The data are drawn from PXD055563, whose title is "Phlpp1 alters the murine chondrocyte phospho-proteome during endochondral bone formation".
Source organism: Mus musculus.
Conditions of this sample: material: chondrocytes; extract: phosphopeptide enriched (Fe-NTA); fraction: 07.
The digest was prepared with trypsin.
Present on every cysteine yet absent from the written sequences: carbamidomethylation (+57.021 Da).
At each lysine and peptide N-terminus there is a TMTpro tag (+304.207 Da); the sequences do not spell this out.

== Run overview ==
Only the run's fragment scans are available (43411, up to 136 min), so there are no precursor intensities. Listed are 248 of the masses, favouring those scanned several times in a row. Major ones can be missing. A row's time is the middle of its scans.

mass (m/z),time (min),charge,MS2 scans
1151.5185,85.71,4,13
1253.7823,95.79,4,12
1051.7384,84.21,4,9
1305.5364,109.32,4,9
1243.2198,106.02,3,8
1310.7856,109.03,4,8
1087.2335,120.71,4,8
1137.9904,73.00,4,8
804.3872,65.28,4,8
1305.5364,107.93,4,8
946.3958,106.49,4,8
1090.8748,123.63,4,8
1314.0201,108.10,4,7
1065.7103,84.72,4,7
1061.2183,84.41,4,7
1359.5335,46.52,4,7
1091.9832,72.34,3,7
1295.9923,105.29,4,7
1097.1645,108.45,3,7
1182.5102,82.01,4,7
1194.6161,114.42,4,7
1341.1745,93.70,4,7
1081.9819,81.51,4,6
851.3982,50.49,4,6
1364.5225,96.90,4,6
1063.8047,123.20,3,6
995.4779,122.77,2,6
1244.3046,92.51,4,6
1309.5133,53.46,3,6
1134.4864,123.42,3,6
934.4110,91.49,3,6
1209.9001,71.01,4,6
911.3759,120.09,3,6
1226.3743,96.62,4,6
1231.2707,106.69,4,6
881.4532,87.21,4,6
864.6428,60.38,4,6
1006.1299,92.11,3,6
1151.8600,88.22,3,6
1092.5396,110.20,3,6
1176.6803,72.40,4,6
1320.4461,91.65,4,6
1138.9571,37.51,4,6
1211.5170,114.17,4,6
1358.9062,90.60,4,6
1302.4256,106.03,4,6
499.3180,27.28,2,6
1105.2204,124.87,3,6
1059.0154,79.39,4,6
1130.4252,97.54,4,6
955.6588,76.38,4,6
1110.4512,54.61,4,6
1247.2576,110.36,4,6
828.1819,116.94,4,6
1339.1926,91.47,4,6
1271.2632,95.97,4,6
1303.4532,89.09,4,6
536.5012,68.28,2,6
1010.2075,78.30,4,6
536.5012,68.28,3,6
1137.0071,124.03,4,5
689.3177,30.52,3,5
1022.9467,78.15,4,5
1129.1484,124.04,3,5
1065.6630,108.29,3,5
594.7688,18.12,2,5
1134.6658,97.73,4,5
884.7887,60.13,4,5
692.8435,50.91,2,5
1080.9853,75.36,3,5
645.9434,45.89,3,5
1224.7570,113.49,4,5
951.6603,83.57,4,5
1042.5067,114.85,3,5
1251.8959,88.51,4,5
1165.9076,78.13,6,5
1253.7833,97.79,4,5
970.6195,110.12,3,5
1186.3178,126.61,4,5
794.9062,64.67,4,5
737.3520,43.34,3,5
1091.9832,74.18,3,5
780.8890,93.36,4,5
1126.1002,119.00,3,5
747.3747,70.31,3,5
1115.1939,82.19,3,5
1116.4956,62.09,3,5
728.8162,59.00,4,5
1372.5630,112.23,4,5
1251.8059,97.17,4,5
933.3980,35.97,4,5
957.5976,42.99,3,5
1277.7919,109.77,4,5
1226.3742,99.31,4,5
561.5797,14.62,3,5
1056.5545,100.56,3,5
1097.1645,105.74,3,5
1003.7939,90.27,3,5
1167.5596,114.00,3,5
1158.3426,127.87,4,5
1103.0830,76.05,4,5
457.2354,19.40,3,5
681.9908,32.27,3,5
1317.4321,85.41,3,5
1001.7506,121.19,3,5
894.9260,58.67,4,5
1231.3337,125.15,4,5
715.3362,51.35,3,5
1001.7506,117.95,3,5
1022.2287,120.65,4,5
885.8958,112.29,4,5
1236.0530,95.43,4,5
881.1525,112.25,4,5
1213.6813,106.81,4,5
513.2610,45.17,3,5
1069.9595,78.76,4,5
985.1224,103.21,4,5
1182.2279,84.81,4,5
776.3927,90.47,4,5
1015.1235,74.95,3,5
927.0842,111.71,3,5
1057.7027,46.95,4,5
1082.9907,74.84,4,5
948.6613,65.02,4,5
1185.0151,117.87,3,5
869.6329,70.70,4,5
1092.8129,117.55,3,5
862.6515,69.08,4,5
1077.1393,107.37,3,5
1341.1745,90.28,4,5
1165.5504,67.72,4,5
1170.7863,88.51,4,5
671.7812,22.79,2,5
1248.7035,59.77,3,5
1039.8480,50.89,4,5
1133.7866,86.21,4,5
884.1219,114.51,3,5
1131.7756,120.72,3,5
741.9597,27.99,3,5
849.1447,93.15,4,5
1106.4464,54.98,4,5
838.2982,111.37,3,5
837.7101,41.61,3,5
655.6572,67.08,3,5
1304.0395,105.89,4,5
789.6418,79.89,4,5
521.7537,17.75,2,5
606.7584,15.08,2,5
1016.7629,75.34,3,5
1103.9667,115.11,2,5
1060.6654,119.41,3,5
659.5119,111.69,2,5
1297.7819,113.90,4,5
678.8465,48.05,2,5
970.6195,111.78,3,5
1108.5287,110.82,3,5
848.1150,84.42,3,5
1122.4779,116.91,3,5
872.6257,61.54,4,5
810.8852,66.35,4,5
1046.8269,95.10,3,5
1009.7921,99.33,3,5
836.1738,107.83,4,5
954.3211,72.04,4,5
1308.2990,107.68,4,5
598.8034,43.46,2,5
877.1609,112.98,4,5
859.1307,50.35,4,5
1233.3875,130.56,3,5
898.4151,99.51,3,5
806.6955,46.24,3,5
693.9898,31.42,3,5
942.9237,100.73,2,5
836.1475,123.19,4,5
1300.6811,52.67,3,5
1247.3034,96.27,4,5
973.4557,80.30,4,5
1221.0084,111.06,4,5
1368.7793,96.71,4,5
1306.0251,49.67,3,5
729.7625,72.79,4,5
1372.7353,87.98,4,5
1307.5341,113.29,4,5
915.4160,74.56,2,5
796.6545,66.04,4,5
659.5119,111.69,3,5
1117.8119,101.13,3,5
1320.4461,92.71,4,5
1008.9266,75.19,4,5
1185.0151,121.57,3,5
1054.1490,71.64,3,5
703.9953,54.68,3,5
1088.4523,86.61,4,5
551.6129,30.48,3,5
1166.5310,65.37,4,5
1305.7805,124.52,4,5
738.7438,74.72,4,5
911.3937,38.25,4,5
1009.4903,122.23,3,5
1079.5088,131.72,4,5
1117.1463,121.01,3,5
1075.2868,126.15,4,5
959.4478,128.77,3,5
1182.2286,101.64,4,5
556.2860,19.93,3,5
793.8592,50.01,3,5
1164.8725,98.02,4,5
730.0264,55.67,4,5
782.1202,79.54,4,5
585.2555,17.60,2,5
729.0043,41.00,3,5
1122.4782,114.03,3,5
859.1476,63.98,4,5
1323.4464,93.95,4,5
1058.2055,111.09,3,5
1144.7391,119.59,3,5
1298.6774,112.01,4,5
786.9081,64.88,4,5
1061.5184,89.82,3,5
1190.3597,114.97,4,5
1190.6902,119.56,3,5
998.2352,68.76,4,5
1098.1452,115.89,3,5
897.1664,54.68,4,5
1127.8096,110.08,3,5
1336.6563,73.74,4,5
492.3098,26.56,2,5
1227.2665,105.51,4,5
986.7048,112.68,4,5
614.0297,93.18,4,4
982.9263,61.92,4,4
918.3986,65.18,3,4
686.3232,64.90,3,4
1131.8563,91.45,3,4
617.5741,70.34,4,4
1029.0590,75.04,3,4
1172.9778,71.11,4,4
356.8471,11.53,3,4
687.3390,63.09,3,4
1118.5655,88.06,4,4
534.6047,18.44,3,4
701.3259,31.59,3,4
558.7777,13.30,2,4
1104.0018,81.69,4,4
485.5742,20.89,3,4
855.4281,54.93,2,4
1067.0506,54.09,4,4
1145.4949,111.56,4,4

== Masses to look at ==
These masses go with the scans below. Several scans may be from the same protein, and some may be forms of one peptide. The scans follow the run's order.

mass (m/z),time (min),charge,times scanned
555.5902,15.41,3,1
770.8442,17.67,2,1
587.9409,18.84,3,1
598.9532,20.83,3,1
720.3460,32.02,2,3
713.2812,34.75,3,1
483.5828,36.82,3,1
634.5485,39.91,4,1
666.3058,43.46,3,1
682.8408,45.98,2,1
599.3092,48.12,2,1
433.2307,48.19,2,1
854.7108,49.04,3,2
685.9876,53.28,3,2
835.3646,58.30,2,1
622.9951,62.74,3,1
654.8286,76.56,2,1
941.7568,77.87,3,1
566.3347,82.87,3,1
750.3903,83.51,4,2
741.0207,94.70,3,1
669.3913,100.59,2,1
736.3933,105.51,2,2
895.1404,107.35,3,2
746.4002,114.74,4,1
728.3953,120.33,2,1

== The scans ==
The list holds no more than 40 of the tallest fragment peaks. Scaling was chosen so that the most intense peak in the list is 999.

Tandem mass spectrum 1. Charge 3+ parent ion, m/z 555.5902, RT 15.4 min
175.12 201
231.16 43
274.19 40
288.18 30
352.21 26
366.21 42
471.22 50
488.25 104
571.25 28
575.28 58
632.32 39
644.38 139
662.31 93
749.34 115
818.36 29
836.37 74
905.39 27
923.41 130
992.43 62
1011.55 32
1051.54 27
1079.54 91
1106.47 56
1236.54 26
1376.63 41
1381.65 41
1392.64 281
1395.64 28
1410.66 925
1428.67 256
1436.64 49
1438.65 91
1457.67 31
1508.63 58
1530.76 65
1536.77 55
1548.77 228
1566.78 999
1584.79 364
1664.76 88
Marked peaks:
175.12	y1
231.16	b1^2
288.18	b2^2
366.21	b4-H3PO4^2
471.22	y4-NH3
488.25	y4
575.28	y5
632.32	b10-H3PO4^2
644.38	b3-H3PO4
662.31	y6
749.34	y7
818.36	y8-H2O
836.37	y8
905.39	y9-H2O
923.41	y9
992.43	y10-H3PO4
1079.54	b8-H3PO4
1106.47	y11-H3PO4
1664.76	precursor
Top candidate: RNS[Phospho]SSSSSPSER (probable, 90%) / RNSS[Phospho]SSSSPSER (unlikely, 5%)

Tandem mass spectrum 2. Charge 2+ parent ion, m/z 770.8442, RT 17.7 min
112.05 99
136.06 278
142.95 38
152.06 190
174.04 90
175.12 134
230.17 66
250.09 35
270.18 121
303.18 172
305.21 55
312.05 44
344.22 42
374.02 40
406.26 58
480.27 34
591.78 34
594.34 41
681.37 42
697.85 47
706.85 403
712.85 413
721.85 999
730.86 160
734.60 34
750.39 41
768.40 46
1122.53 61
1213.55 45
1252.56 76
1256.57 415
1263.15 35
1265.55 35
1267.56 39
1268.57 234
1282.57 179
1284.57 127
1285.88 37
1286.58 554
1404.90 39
Marked peaks:
175.12	y1
303.18	y2
305.21	cleaved tag
406.26	b1
594.34	b3
681.37	b4
721.85	precursor-H3PO4^2
750.39	b5-H2O
768.40	b5
Top candidate: TSTSSSS[Phospho]SEQR (possible, 50%) / TSTSSS[Phospho]SSEQR (unlikely, 25%) / TSTSSSSS[Phospho]EQR (unlikely, 20%)

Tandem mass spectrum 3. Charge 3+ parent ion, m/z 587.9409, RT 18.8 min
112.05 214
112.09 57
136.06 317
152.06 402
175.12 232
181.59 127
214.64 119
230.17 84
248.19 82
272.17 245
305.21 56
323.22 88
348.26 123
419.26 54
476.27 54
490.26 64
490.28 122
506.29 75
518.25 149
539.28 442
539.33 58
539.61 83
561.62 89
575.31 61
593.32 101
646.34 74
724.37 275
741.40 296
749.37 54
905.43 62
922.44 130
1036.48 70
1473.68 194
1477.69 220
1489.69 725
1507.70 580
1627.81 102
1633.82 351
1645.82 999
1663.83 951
Marked peaks:
112.09	immonium R-NH3
175.12	y1
214.64	y3^2
272.17	y2
305.21	cleaved tag
419.26	b1
506.29	b2
575.31	b3-H2O
593.32	b3
724.37	y6-NH3
741.40	y6
749.37	b5-H2O
Top candidate: NSSSSSS[Phospho]PSERPR (possible, 50%) / NSSSS[Phospho]SSPSERPR (unlikely, 20%) / NSSS[Phospho]SSSPSERPR (unlikely, 15%) / NSSSSS[Phospho]SPSERPR (unlikely, 10%)

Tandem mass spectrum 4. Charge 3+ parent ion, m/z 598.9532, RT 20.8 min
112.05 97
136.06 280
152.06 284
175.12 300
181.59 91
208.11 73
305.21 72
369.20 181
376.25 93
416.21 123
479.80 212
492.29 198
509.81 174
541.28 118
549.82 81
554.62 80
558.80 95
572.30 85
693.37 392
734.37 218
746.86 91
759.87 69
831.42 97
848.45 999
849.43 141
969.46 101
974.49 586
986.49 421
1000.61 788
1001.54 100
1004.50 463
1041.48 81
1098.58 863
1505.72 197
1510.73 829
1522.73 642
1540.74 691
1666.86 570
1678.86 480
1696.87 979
Marked peaks:
175.12	y1
305.21	cleaved tag
369.20	y3
376.25	b1
416.21	y7-NH3^2
693.37	b4
734.37	y6-NH3
831.42	y7-NH3
848.45	y7
849.43	b6-H3PO4
1004.50	y9-H3PO4
Top candidate: ATTDSS[Phospho]PPREHGR (likely, 80%) / ATTDS[Phospho]SPPREHGR (unlikely, 10%)

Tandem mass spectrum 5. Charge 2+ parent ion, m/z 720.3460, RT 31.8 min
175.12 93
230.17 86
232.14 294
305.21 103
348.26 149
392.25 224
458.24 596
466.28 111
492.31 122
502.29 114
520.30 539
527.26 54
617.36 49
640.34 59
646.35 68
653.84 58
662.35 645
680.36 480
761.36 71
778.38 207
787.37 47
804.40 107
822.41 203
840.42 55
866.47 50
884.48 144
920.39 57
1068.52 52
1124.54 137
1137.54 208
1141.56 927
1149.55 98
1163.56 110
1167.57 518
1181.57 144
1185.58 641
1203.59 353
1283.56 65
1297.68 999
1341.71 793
Marked peaks:
175.12	y1
232.14	y2
305.21	cleaved tag
392.25	b1
458.24	y4
492.31	a2
502.29	b2-H2O
520.30	b2
527.26	y5-H3PO4
617.36	b3
822.41	y8-H3PO4
884.48	b6-H3PO4
920.39	y8
Top candidate: SQPPTS[Phospho]PEGR (confident, 98%)

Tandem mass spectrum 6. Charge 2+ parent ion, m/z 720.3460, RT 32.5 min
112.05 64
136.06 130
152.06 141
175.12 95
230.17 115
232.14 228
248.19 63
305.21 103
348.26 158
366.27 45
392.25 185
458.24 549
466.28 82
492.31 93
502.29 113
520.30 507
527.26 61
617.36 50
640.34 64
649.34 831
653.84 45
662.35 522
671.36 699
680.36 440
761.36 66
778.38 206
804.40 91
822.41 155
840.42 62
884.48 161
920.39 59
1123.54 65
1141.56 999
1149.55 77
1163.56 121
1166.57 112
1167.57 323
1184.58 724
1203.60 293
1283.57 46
The same precursor as scan 5. Shared peaks include scan 5's b1, b2, b3, y1, y2, y4 and y8.
Marked peaks:
175.12	y1
232.14	y2
305.21	cleaved tag
392.25	b1
458.24	y4
492.31	a2
502.29	b2-H2O
520.30	b2
527.26	y5-H3PO4
617.36	b3
671.36	precursor-H3PO4^2
822.41	y8-H3PO4
884.48	b6-H3PO4
920.39	y8
Top candidate: SQPPTS[Phospho]PEGR (confident, 98%)

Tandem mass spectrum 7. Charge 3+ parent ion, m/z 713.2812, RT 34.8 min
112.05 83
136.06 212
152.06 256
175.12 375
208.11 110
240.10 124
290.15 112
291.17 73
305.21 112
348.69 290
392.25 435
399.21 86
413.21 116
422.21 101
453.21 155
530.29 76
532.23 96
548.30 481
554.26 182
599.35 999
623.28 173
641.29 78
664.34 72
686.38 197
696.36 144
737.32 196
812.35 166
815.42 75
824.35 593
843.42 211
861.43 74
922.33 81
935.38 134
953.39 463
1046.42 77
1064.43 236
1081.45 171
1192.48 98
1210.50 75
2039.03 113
Marked peaks:
175.12	y1
290.15	y2
305.21	cleaved tag
392.25	b1
453.21	y3
548.30	b3-H3PO4
554.26	y4
623.28	y5-H3PO4
737.32	y6-H3PO4
812.35	b5-H2O
824.35	y7-H3PO4
861.43	b6-H3PO4
922.33	y7
953.39	y8-H3PO4
1081.45	y9-H3PO4
1210.50	y10-H3PO4
Top candidate: SSS[Phospho]PSEQESNS[Phospho]TYDR (likely, 75%) / SS[Phospho]SPSEQESNS[Phospho]TYDR (unlikely, 10%) / SSS[Phospho]PSEQES[Phospho]NSTYDR (unlikely, 10%)

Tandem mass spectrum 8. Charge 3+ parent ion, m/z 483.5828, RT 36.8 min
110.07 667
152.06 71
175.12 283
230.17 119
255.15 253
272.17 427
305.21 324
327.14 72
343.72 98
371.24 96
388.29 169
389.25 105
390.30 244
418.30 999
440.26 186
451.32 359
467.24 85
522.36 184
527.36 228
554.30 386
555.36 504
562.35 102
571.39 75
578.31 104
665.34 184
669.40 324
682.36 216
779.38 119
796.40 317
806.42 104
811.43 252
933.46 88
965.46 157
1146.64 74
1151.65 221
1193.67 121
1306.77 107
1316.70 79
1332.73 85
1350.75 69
Marked peaks:
110.07	immonium H
175.12	y1
255.15	y2-NH3
272.17	y2
305.21	cleaved tag
371.24	y3
390.30	a1
418.30	b1
440.26	y4-H3PO4
467.24	y8-H3PO4^2
527.36	a2
554.30	y5-H3PO4
555.36	b2
669.40	b3
682.36	y6-H3PO4
796.40	y7-H3PO4
933.46	y8-H3PO4
Top candidate: LHNQNS[Phospho]VPR (confident, 99%)

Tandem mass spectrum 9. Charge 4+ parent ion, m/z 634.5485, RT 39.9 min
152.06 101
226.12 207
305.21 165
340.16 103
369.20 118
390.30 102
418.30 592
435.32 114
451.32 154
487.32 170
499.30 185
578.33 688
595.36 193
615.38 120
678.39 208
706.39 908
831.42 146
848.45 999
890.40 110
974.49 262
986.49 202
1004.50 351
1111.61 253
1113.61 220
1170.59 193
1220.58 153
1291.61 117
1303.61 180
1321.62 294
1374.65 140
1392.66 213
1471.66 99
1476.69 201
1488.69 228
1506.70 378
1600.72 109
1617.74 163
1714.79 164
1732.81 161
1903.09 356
Marked peaks:
226.12	internal-QP
305.21	cleaved tag
340.16	internal-PQN
369.20	y3
390.30	a1
418.30	b1
578.33	b2
678.39	a3
706.39	b3
831.42	y7-NH3
848.45	y7
1004.50	y9-H3PO4
1220.58	y11-H3PO4
1321.62	y12-H3PO4
1392.66	y13-H3PO4
1506.70	y14-H3PO4
Top candidate: LCQPQNATTDSS[Phospho]PPREHGR (likely, 80%) / LCQPQNATTDS[Phospho]SPPREHGR (unlikely, 20%)

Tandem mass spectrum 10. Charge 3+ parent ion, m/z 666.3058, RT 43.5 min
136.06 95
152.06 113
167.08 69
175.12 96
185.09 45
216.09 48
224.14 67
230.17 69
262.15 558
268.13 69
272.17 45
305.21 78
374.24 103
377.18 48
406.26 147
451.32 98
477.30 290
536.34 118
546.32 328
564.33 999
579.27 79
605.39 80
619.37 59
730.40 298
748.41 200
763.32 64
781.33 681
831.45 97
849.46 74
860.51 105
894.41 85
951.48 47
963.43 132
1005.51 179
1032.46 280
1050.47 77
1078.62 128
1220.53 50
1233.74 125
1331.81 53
Marked peaks:
167.08	internal-SP-H2O
175.12	y1
185.09	internal-SP
262.15	y2
305.21	cleaved tag
377.18	y3
406.26	b1
477.30	b2
536.34	a3
546.32	b3-H2O
564.33	b3
579.27	y5
730.40	b5-H2O
748.41	b5
763.32	y7-H2O
781.33	y7
831.45	b6-H2O
849.46	b6
894.41	y8
963.43	y9-H3PO4
1005.51	b8-H3PO4
1050.47	y10-H3PO4
Top candidate: TASPSTSS[Phospho]IDSTTDSR (probable, 90%) / TASPSTS[Phospho]SIDSTTDSR (unlikely, 10%)

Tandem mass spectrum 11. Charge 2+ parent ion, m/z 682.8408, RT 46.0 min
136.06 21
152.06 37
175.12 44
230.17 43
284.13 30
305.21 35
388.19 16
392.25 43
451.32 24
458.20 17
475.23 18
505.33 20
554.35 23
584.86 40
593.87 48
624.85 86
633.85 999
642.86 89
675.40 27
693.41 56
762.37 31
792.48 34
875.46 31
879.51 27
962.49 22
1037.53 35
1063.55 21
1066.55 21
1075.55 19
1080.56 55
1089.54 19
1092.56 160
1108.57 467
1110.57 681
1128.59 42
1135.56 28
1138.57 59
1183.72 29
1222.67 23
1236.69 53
Marked peaks:
175.12	y1
305.21	cleaved tag
388.19	y4-H3PO4
392.25	b1
475.23	y5-H3PO4
505.33	b2
633.85	precursor-H3PO4^2
675.40	b4-H2O
693.41	b4
762.37	y8-H3PO4
792.48	b5
875.46	y9-H3PO4
879.51	b6
Top candidate: SISTVSS[Phospho]GSR (possible, 50%) / SISTVSSGS[Phospho]R (possible, 45%)

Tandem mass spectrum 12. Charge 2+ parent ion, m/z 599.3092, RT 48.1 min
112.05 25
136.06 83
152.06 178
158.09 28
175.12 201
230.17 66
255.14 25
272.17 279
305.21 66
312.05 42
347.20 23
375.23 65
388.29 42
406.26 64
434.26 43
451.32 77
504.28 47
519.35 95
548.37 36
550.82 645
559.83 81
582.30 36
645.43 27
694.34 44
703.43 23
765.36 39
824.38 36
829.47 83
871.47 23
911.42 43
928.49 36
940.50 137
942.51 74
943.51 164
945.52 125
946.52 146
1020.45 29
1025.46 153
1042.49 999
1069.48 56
Marked peaks:
158.09	y1-NH3
175.12	y1
305.21	cleaved tag
375.23	y3
406.26	a1
434.26	b1
504.28	y4
694.34	b3
Top candidate: EMEESIR (probable, 90%)

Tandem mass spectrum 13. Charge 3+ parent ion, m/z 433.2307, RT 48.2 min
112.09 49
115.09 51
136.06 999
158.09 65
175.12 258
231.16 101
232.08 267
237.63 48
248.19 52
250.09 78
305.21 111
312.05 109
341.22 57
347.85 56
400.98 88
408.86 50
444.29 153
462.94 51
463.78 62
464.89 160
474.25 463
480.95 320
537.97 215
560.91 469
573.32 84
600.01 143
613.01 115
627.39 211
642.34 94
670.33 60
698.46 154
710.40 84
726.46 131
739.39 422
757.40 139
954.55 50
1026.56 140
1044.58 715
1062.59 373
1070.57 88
Marked peaks:
112.09	immonium R-NH3
158.09	y1-NH3
175.12	y1
231.16	b1^2
237.63	y4^2
305.21	cleaved tag
474.25	y4
573.32	y5
627.39	b3-H3PO4
642.34	y6-H3PO4
726.46	b4-H3PO4
739.39	y7-H3PO4
954.55	b6-H3PO4
Top candidate: RPS[Phospho]VPMAR (confident, 99%)

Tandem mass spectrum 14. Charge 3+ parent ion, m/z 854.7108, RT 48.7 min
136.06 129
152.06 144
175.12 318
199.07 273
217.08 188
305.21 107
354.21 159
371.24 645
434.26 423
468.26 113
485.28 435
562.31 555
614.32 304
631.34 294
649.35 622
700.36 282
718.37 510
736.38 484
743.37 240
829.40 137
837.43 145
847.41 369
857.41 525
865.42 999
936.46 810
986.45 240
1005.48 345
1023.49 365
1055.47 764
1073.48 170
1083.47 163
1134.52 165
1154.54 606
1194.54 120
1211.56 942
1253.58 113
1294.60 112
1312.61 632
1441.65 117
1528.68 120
Marked peaks:
175.12	y1
199.07	internal-SE-H2O
217.08	internal-SE
305.21	cleaved tag
354.21	y3-NH3
371.24	y3
434.26	b1
468.26	y4-NH3
485.28	y4
562.31	b2
614.32	y5
631.34	b3-H2O
649.35	b3
718.37	b4-H2O
736.38	b4
743.37	y6
837.43	a5
847.41	b5-H2O
857.41	y7
865.42	b5
936.46	b6
986.45	y8
1005.48	b7-H2O
1023.49	b7
1055.47	y9-H3PO4
1134.52	b8-H2O
1154.54	y10-H3PO4
1211.56	y11-H3PO4
1253.58	b9
1312.61	y12-H3PO4
1441.65	y13-H3PO4
1528.68	y14-H3PO4
Top candidate: EQSSEASETGVS[Phospho]ENEENPVR (confident, 99%)

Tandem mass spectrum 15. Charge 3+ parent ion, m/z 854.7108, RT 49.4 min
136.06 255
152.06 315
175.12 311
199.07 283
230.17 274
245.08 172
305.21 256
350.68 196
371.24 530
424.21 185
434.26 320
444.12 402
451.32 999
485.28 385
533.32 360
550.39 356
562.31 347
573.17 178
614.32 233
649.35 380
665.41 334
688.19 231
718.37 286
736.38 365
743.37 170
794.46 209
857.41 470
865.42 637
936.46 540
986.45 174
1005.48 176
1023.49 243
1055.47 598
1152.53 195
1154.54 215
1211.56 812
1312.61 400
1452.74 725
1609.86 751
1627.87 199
Same precursor as scan 14. Recurring here: scan 14's b7, y1, y3, y4, y5, y6, y7 and y8.
Marked peaks:
175.12	y1
305.21	cleaved tag
371.24	y3
434.26	b1
485.28	y4
562.31	b2
614.32	y5
649.35	b3
718.37	b4-H2O
736.38	b4
743.37	y6
857.41	y7
865.42	b5
936.46	b6
986.45	y8
1005.48	b7-H2O
1023.49	b7
1055.47	y9-H3PO4
1152.53	b8
1154.54	y10-H3PO4
1211.56	y11-H3PO4
1312.61	y12-H3PO4
Top candidate: EQSSEASETGVS[Phospho]ENEENPVR (confident, 99%)

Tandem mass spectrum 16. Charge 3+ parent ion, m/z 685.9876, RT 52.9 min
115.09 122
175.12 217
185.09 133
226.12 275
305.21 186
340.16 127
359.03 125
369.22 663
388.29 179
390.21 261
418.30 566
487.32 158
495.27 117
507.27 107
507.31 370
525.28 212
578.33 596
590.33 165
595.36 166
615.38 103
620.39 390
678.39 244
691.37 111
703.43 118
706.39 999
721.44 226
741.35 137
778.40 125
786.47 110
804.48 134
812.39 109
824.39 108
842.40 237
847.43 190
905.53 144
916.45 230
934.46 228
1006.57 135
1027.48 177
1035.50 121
Marked peaks:
175.12	y1
226.12	internal-QP
305.21	cleaved tag
340.16	internal-PQN
369.22	y3
418.30	b1
525.28	y5-H3PO4
578.33	b2
678.39	a3
706.39	b3
741.35	y7-H3PO4
842.40	y8-H3PO4
1027.48	y10-H3PO4
Top candidate: LCQPQNATTDSS[Phospho]PPR (likely, 80%) / LCQPQNATTDS[Phospho]SPPR (unlikely, 20%)

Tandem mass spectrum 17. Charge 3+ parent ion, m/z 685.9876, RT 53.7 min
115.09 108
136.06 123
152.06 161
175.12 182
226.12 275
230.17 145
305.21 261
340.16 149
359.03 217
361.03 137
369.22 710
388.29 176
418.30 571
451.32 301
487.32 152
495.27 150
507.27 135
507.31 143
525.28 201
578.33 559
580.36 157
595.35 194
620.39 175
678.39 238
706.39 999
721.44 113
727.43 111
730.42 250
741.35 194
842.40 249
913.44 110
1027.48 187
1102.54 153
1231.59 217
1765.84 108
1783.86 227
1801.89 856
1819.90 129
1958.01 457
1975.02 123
Marked peaks:
175.12	y1
226.12	internal-QP
305.21	cleaved tag
340.16	internal-PQN
369.22	y3
418.30	b1
525.28	y5-H3PO4
578.33	b2
678.39	a3
706.39	b3
741.35	y7-H3PO4
842.40	y8-H3PO4
913.44	y9-H3PO4
1027.48	y10-H3PO4
1783.86	b14-H3PO4
Top candidate: LCQPQNATTDSS[Phospho]PPR (likely, 80%) / LCQPQNATTDS[Phospho]SPPR (unlikely, 20%)

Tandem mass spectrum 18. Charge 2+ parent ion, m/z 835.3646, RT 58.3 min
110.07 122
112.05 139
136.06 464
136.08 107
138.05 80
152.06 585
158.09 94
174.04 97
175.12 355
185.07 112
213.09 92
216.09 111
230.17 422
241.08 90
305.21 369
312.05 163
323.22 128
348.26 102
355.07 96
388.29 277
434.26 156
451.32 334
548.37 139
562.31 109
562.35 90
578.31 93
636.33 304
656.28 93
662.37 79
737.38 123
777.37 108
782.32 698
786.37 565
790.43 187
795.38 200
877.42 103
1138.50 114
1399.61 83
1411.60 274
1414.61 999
Marked peaks:
158.09	y1-NH3
175.12	y1
305.21	cleaved tag
434.26	b1
562.31	b2
656.28	y5
782.32	y7-H3PO4
786.37	precursor-H3PO4^2
790.43	b4
1138.50	y10-H3PO4
Top candidate: EQLDGS[Phospho]CSFSR (probable, 90%)

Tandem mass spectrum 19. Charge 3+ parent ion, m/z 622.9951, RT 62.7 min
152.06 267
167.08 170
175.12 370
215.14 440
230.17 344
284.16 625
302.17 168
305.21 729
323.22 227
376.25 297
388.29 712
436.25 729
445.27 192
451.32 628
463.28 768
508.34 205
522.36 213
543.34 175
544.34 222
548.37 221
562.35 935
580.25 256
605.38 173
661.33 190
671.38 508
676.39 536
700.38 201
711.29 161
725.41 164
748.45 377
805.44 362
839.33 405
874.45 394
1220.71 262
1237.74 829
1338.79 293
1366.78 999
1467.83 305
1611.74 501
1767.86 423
Marked peaks:
215.14	y2-H3PO4
302.17	y3-H3PO4
305.21	cleaved tag
376.25	b1
445.27	b2-H2O
463.28	b2
544.34	b3-H2O
562.35	b3
676.39	b4
725.41	b8-H2O^2
805.44	b5
1220.71	b6-NH3
1237.74	b6
1338.79	a7
1366.78	b7
1467.83	b8
Top candidate: ASVNEKETST[Phospho]L (likely, 75%) / ASVNEKETS[Phospho]TL (unlikely, 15%) / ASVNEKET[Phospho]STL (unlikely, 5%)

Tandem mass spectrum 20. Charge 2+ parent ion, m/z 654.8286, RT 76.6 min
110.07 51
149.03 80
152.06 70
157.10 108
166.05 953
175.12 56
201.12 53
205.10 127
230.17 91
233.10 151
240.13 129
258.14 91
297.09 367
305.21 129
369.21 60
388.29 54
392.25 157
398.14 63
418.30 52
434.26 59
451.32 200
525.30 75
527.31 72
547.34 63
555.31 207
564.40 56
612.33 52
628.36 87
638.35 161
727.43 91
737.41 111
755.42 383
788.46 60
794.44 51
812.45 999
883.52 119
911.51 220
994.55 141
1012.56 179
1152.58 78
Marked peaks:
157.10	internal-VG
166.05	y1
201.12	internal-TV
233.10	y2-CH4SO
240.13	internal-TVG-H2O
258.14	internal-TVG
297.09	y2
305.21	cleaved tag
392.25	b1
398.14	y3
527.31	a2
555.31	b2
628.36	a3
638.35	b3-H2O
727.43	a4
737.41	b4-H2O
755.42	b4
794.44	b5-H2O
812.45	b5
883.52	a6
911.51	b6
994.55	b7-H2O
1012.56	b7
Top candidate: SYTVGVTMM[Oxidation] (confident, 98%)

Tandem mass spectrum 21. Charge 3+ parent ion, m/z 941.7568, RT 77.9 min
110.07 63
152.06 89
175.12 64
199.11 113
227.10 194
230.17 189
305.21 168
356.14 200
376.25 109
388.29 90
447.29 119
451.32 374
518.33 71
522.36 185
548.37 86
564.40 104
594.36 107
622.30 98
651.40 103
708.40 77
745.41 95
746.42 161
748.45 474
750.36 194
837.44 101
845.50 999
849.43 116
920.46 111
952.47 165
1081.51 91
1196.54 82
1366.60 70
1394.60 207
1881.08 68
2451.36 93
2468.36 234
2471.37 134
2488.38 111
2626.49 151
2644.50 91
Marked peaks:
199.11	internal-EP-CO
227.10	internal-EP
305.21	cleaved tag
356.14	internal-EPE
376.25	b1
447.29	b2
451.32	y1
522.36	y2
594.36	b3
651.40	y3
708.40	b4
748.45	y4
837.44	b5
845.50	y5
952.47	b6
1081.51	b7
1196.54	b8
1394.60	b10-H3PO4
Top candidate: AAFNEDEDS[Phospho]EPEEMPPEAK (confident, 99%)

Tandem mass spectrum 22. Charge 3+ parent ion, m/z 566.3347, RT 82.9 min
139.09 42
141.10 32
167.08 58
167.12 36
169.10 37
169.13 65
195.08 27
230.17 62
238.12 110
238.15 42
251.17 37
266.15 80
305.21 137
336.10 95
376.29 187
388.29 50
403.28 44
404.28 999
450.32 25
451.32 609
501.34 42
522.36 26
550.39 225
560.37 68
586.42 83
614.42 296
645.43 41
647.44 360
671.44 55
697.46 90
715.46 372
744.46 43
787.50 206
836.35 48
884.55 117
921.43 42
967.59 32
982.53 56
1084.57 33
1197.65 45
Marked peaks:
141.10	internal-PA-CO
169.10	internal-PA
305.21	cleaved tag
336.10	internal-PAS[Phospho]
376.29	a1
404.28	b1
451.32	y1
501.34	b2
550.39	y2
586.42	a3
614.42	b3
647.44	y3
697.46	b4-H2O
715.46	b4
787.50	y5-H3PO4
884.55	y6-H3PO4
982.53	y6
Top candidate: VPITPAS[Phospho]PVK (confident, 99%)

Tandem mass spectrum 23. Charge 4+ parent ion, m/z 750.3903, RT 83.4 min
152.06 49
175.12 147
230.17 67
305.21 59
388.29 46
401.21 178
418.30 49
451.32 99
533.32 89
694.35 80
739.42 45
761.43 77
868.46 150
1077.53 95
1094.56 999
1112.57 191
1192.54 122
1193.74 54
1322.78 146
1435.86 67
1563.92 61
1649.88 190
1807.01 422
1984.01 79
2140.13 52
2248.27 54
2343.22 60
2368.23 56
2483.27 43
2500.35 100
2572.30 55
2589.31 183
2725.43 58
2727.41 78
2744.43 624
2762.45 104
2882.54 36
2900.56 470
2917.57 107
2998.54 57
Marked peaks:
175.12	y1
305.21	cleaved tag
401.21	y3
418.30	b1
533.32	b2
739.42	y6-H3PO4
761.43	b4
868.46	y7-H3PO4
1094.56	y9-H3PO4
1192.54	y9
1193.74	b5
1322.78	b6
1435.86	b7
1563.92	b8
1807.01	b10
2140.13	y15-H3PO4
2368.23	y17-H3PO4
2483.27	y18-H3PO4
2500.35	b16-H3PO4
2998.54	precursor
Top candidate: IDLDKELQQDPEERLS[Phospho]PER (confident, 99%)

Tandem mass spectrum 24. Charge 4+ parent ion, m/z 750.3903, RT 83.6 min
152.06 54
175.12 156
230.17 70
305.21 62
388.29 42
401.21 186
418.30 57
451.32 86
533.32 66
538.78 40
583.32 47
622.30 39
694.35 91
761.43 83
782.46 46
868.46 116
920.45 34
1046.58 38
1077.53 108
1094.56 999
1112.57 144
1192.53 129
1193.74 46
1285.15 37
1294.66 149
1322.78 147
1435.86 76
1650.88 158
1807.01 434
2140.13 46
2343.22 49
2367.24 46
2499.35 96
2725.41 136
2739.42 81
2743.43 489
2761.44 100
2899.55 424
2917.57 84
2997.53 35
Same precursor as scan 23 and at about the same time. Recurring here: that scan's b4, b5, b6, b7, b10, y1, y3 and y9.
Marked peaks:
175.12	y1
305.21	cleaved tag
401.21	y3
418.30	b1
533.32	b2
583.32	y5-H3PO4
761.43	b4
782.46	b8^2
868.46	y7-H3PO4
1094.56	y9-H3PO4
1192.53	y9
1193.74	b5
1322.78	b6
1435.86	b7
1807.01	b10
2140.13	y15-H3PO4
Top candidate: IDLDKELQQDPEERLS[Phospho]PER (confident, 99%)

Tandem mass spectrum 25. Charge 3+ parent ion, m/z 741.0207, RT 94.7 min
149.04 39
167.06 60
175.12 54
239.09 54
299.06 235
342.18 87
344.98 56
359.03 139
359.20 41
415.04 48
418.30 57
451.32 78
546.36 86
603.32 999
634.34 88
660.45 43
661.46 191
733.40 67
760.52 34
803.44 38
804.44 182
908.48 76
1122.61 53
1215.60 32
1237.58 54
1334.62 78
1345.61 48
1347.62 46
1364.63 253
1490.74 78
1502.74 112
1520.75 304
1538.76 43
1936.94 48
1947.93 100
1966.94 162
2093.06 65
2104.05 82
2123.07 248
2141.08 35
Marked peaks: no ion series assigned
Top candidate: none found

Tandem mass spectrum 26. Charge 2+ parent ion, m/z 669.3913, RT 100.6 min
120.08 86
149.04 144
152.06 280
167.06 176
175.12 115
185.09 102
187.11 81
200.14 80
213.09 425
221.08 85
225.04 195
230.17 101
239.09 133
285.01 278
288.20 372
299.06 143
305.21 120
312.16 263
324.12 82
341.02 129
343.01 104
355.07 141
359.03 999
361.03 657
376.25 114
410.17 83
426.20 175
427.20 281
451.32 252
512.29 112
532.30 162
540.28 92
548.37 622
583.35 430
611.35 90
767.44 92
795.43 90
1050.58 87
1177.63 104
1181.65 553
Marked peaks:
120.08	immonium F
175.12	y1
288.20	y2
305.21	cleaved tag
1050.58	b6
Top candidate: EFLQIDLR (probable, 90%)

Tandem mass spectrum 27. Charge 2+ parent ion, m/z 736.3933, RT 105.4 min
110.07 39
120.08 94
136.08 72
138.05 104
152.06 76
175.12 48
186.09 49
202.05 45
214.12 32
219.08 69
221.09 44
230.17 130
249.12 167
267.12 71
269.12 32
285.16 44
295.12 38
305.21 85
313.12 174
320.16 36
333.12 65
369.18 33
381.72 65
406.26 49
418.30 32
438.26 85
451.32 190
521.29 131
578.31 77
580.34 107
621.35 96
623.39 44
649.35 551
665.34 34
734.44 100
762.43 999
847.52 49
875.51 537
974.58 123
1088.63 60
Marked peaks:
120.08	immonium F
186.09	internal-NA
214.12	internal-VN
219.08	internal-AM[Oxidation]
249.12	y2-CH4SO
285.16	internal-VNA
305.21	cleaved tag
313.12	y2
320.16	y3-CH4SO
333.12	internal-NAM[Oxidation]
406.26	b1
521.29	b2
578.31	b3
621.35	a4
649.35	b4
734.44	a5
762.43	b5
847.52	a6
875.51	b6
974.58	b7
1088.63	b8
Top candidate: TDGALLVNAM[Oxidation]F (confident, 99%)

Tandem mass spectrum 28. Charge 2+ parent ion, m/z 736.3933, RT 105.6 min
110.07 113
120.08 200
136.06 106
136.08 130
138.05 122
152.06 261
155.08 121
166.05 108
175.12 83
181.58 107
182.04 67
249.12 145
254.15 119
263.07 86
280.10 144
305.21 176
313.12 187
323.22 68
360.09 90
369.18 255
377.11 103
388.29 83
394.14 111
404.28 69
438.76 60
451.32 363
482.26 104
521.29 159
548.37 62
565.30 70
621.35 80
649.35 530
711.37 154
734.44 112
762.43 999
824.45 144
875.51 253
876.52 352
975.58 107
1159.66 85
Same precursor as scan 27 and at about the same time. Recurring here: scan 27's b2, b4, b5, b6 and y2.
Marked peaks:
120.08	immonium F
249.12	y2-CH4SO
305.21	cleaved tag
313.12	y2
521.29	b2
621.35	a4
649.35	b4
734.44	a5
762.43	b5
875.51	b6
1159.66	b9
Top candidate: TDGALLVNAM[Oxidation]F (confident, 99%)

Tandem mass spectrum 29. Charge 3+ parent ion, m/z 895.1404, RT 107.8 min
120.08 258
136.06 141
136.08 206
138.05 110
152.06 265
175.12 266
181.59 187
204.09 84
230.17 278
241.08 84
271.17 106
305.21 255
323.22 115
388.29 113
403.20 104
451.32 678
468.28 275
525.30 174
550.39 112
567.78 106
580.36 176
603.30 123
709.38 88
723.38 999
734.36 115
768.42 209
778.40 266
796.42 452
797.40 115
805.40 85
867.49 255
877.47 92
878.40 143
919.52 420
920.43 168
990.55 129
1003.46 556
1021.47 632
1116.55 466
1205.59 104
Marked peaks:
120.08	immonium F
305.21	cleaved tag
451.32	y1
580.36	y2
734.36	b4
805.40	b5
919.52	y5
920.43	b6
990.55	y6
1003.46	b7-H2O
1021.47	b7
1116.55	b8-H2O
1205.59	b9
Top candidate: AEDNADTLALVFEAPNQEK (confident, 99%)

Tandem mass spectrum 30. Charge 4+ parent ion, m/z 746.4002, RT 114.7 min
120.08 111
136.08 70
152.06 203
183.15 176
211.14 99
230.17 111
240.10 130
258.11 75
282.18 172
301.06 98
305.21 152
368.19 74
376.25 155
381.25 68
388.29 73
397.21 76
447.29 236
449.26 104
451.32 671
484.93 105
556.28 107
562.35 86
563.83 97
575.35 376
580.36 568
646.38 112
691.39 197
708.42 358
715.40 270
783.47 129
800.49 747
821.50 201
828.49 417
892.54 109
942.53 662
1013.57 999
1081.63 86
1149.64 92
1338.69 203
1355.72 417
Marked peaks:
183.15	internal-PI-CO
211.14	internal-PI
240.10	internal-EQ-H2O
258.11	internal-EQ
282.18	internal-PIA
305.21	cleaved tag
376.25	b1
381.25	internal-PIAV
397.21	internal-DPIA
447.29	b2
451.32	y1
562.35	y2-H2O
575.35	b3
580.36	y2
646.38	b4
691.39	y3-NH3
708.42	y3
715.40	b5-H3PO4
821.50	y4
828.49	b6-H3PO4
892.54	y5
942.53	b7-H3PO4
1013.57	b8-H3PO4
1149.64	y7
1355.72	b11-H3PO4
Top candidate: AAQAS[Phospho]LNALNDPIAVEQALQEK (confident, 99%)

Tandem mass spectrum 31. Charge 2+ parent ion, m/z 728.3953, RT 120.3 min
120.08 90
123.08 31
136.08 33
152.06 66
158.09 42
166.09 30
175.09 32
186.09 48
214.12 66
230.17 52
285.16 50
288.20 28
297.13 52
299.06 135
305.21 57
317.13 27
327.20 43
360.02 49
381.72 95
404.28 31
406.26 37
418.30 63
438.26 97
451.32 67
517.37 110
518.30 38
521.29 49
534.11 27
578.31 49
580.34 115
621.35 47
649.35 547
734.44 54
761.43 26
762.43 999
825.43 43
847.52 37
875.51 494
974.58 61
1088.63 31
Compared with scan 27, this peptide measures about 16.00 Da lighter. Shared peaks include scan 27's b1, b2, b3, b4, b5, b6, b7 and b8. Shifted by that mass: that scan's y2 to 297.13.
Marked peaks:
120.08	immonium F
158.09	internal-NA-CO
166.09	y1
186.09	internal-NA
214.12	internal-VN
285.16	internal-VNA
297.13	y2
305.21	cleaved tag
317.13	internal-NAM
327.20	internal-LVN
406.26	b1
521.29	b2
578.31	b3
621.35	a4
649.35	b4
734.44	a5
762.43	b5
847.52	a6
875.51	b6
974.58	b7
1088.63	b8
Top candidate: TDGALLVNAMF (confident, 99%)

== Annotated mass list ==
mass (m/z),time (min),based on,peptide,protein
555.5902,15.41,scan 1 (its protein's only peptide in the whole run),RNS[Phospho]SSSSSPSER (site uncertain),Eml3 (rests on one peptide)
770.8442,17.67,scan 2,TSTSSSS[Phospho]SEQR (site uncertain),Spry2
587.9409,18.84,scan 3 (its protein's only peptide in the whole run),NSSSSSS[Phospho]PSERPR (site uncertain),Eml3 (rests on one peptide)
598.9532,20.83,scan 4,ATTDSS[Phospho]PPREHGR (site uncertain),Ell
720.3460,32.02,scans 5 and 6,SQPPTS[Phospho]PEGR,Utrn
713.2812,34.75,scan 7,SSS[Phospho]PSEQESNS[Phospho]TYDR (site uncertain),Ddr2
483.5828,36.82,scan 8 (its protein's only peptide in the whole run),LHNQNS[Phospho]VPR,Golga3 (rests on one peptide)
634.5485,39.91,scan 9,LCQPQNATTDSS[Phospho]PPREHGR (site uncertain),Ell
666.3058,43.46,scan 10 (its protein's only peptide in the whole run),TASPSTSS[Phospho]IDSTTDSR (site uncertain),Acap3 (rests on one peptide)
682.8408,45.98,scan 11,SISTVSS[Phospho]GSR (site uncertain),Spry2
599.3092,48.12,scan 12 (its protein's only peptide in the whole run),EMEESIR,Prkcsh (rests on one peptide)
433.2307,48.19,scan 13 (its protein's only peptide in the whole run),RPS[Phospho]VPMAR,Tpgs1 (rests on one peptide)
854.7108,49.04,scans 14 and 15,EQSSEASETGVS[Phospho]ENEENPVR,Pds5a
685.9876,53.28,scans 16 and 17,LCQPQNATTDSS[Phospho]PPR (site uncertain),Ell
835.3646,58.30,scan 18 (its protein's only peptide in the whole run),EQLDGS[Phospho]CSFSR,Ctif (rests on one peptide)
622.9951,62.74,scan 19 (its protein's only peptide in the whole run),ASVNEKETST[Phospho]L (site uncertain),Cmklr1 (rests on one peptide)
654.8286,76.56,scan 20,SYTVGVTMM[Oxidation],Serpinh1
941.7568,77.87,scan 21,AAFNEDEDS[Phospho]EPEEMPPEAK,Pcnp
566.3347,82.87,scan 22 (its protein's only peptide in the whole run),VPITPAS[Phospho]PVK,Jade1 (rests on one peptide)
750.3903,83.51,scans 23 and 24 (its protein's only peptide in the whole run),IDLDKELQQDPEERLS[Phospho]PER,Ppp4r1 (rests on one peptide)
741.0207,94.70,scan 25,not assigned,-
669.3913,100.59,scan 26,EFLQIDLR,Ddr2
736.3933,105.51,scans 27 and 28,TDGALLVNAM[Oxidation]F,Serpinh1
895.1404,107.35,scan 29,AEDNADTLALVFEAPNQEK,Pcna
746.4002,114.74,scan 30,AAQAS[Phospho]LNALNDPIAVEQALQEK,Utrn
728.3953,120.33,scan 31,TDGALLVNAMF,Serpinh1

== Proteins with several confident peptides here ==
- Scans 1 and 3: 2 peptides of Echinoderm microtubule-associated protein-like 3 (Eml3, Q8VC03). These scans cover residues 155-168 of its 897 residues.
- Scans 2 and 11: 2 peptides of Protein sprouty homolog 2 (Spry2, Q9QXV8). These scans cover residues 109-118 and 123-133 of its 315 residues.
- Scans 4, 9, 16 and 17: 3 peptides of RNA polymerase II elongation factor ELL (Ell, O08856). These scans cover residues 289-307 of its 602 residues.
- Scans 5, 6 and 30: 2 peptides of Utrophin (Utrn, E9Q6R7). These scans cover residues 929-950 and 1400-1409 of its 3430 residues.
- Scans 7 and 26: 2 peptides of Discoidin domain-containing receptor 2 (Ddr2, Q62371). These scans cover residues 85-92 and 459-473 of its 854 residues.
- Scans 20, 27, 28 and 31: 2 peptides of Serpin H1 (Serpinh1, P19324). These scans cover residues 194-204 and 228-236 of its 417 residues.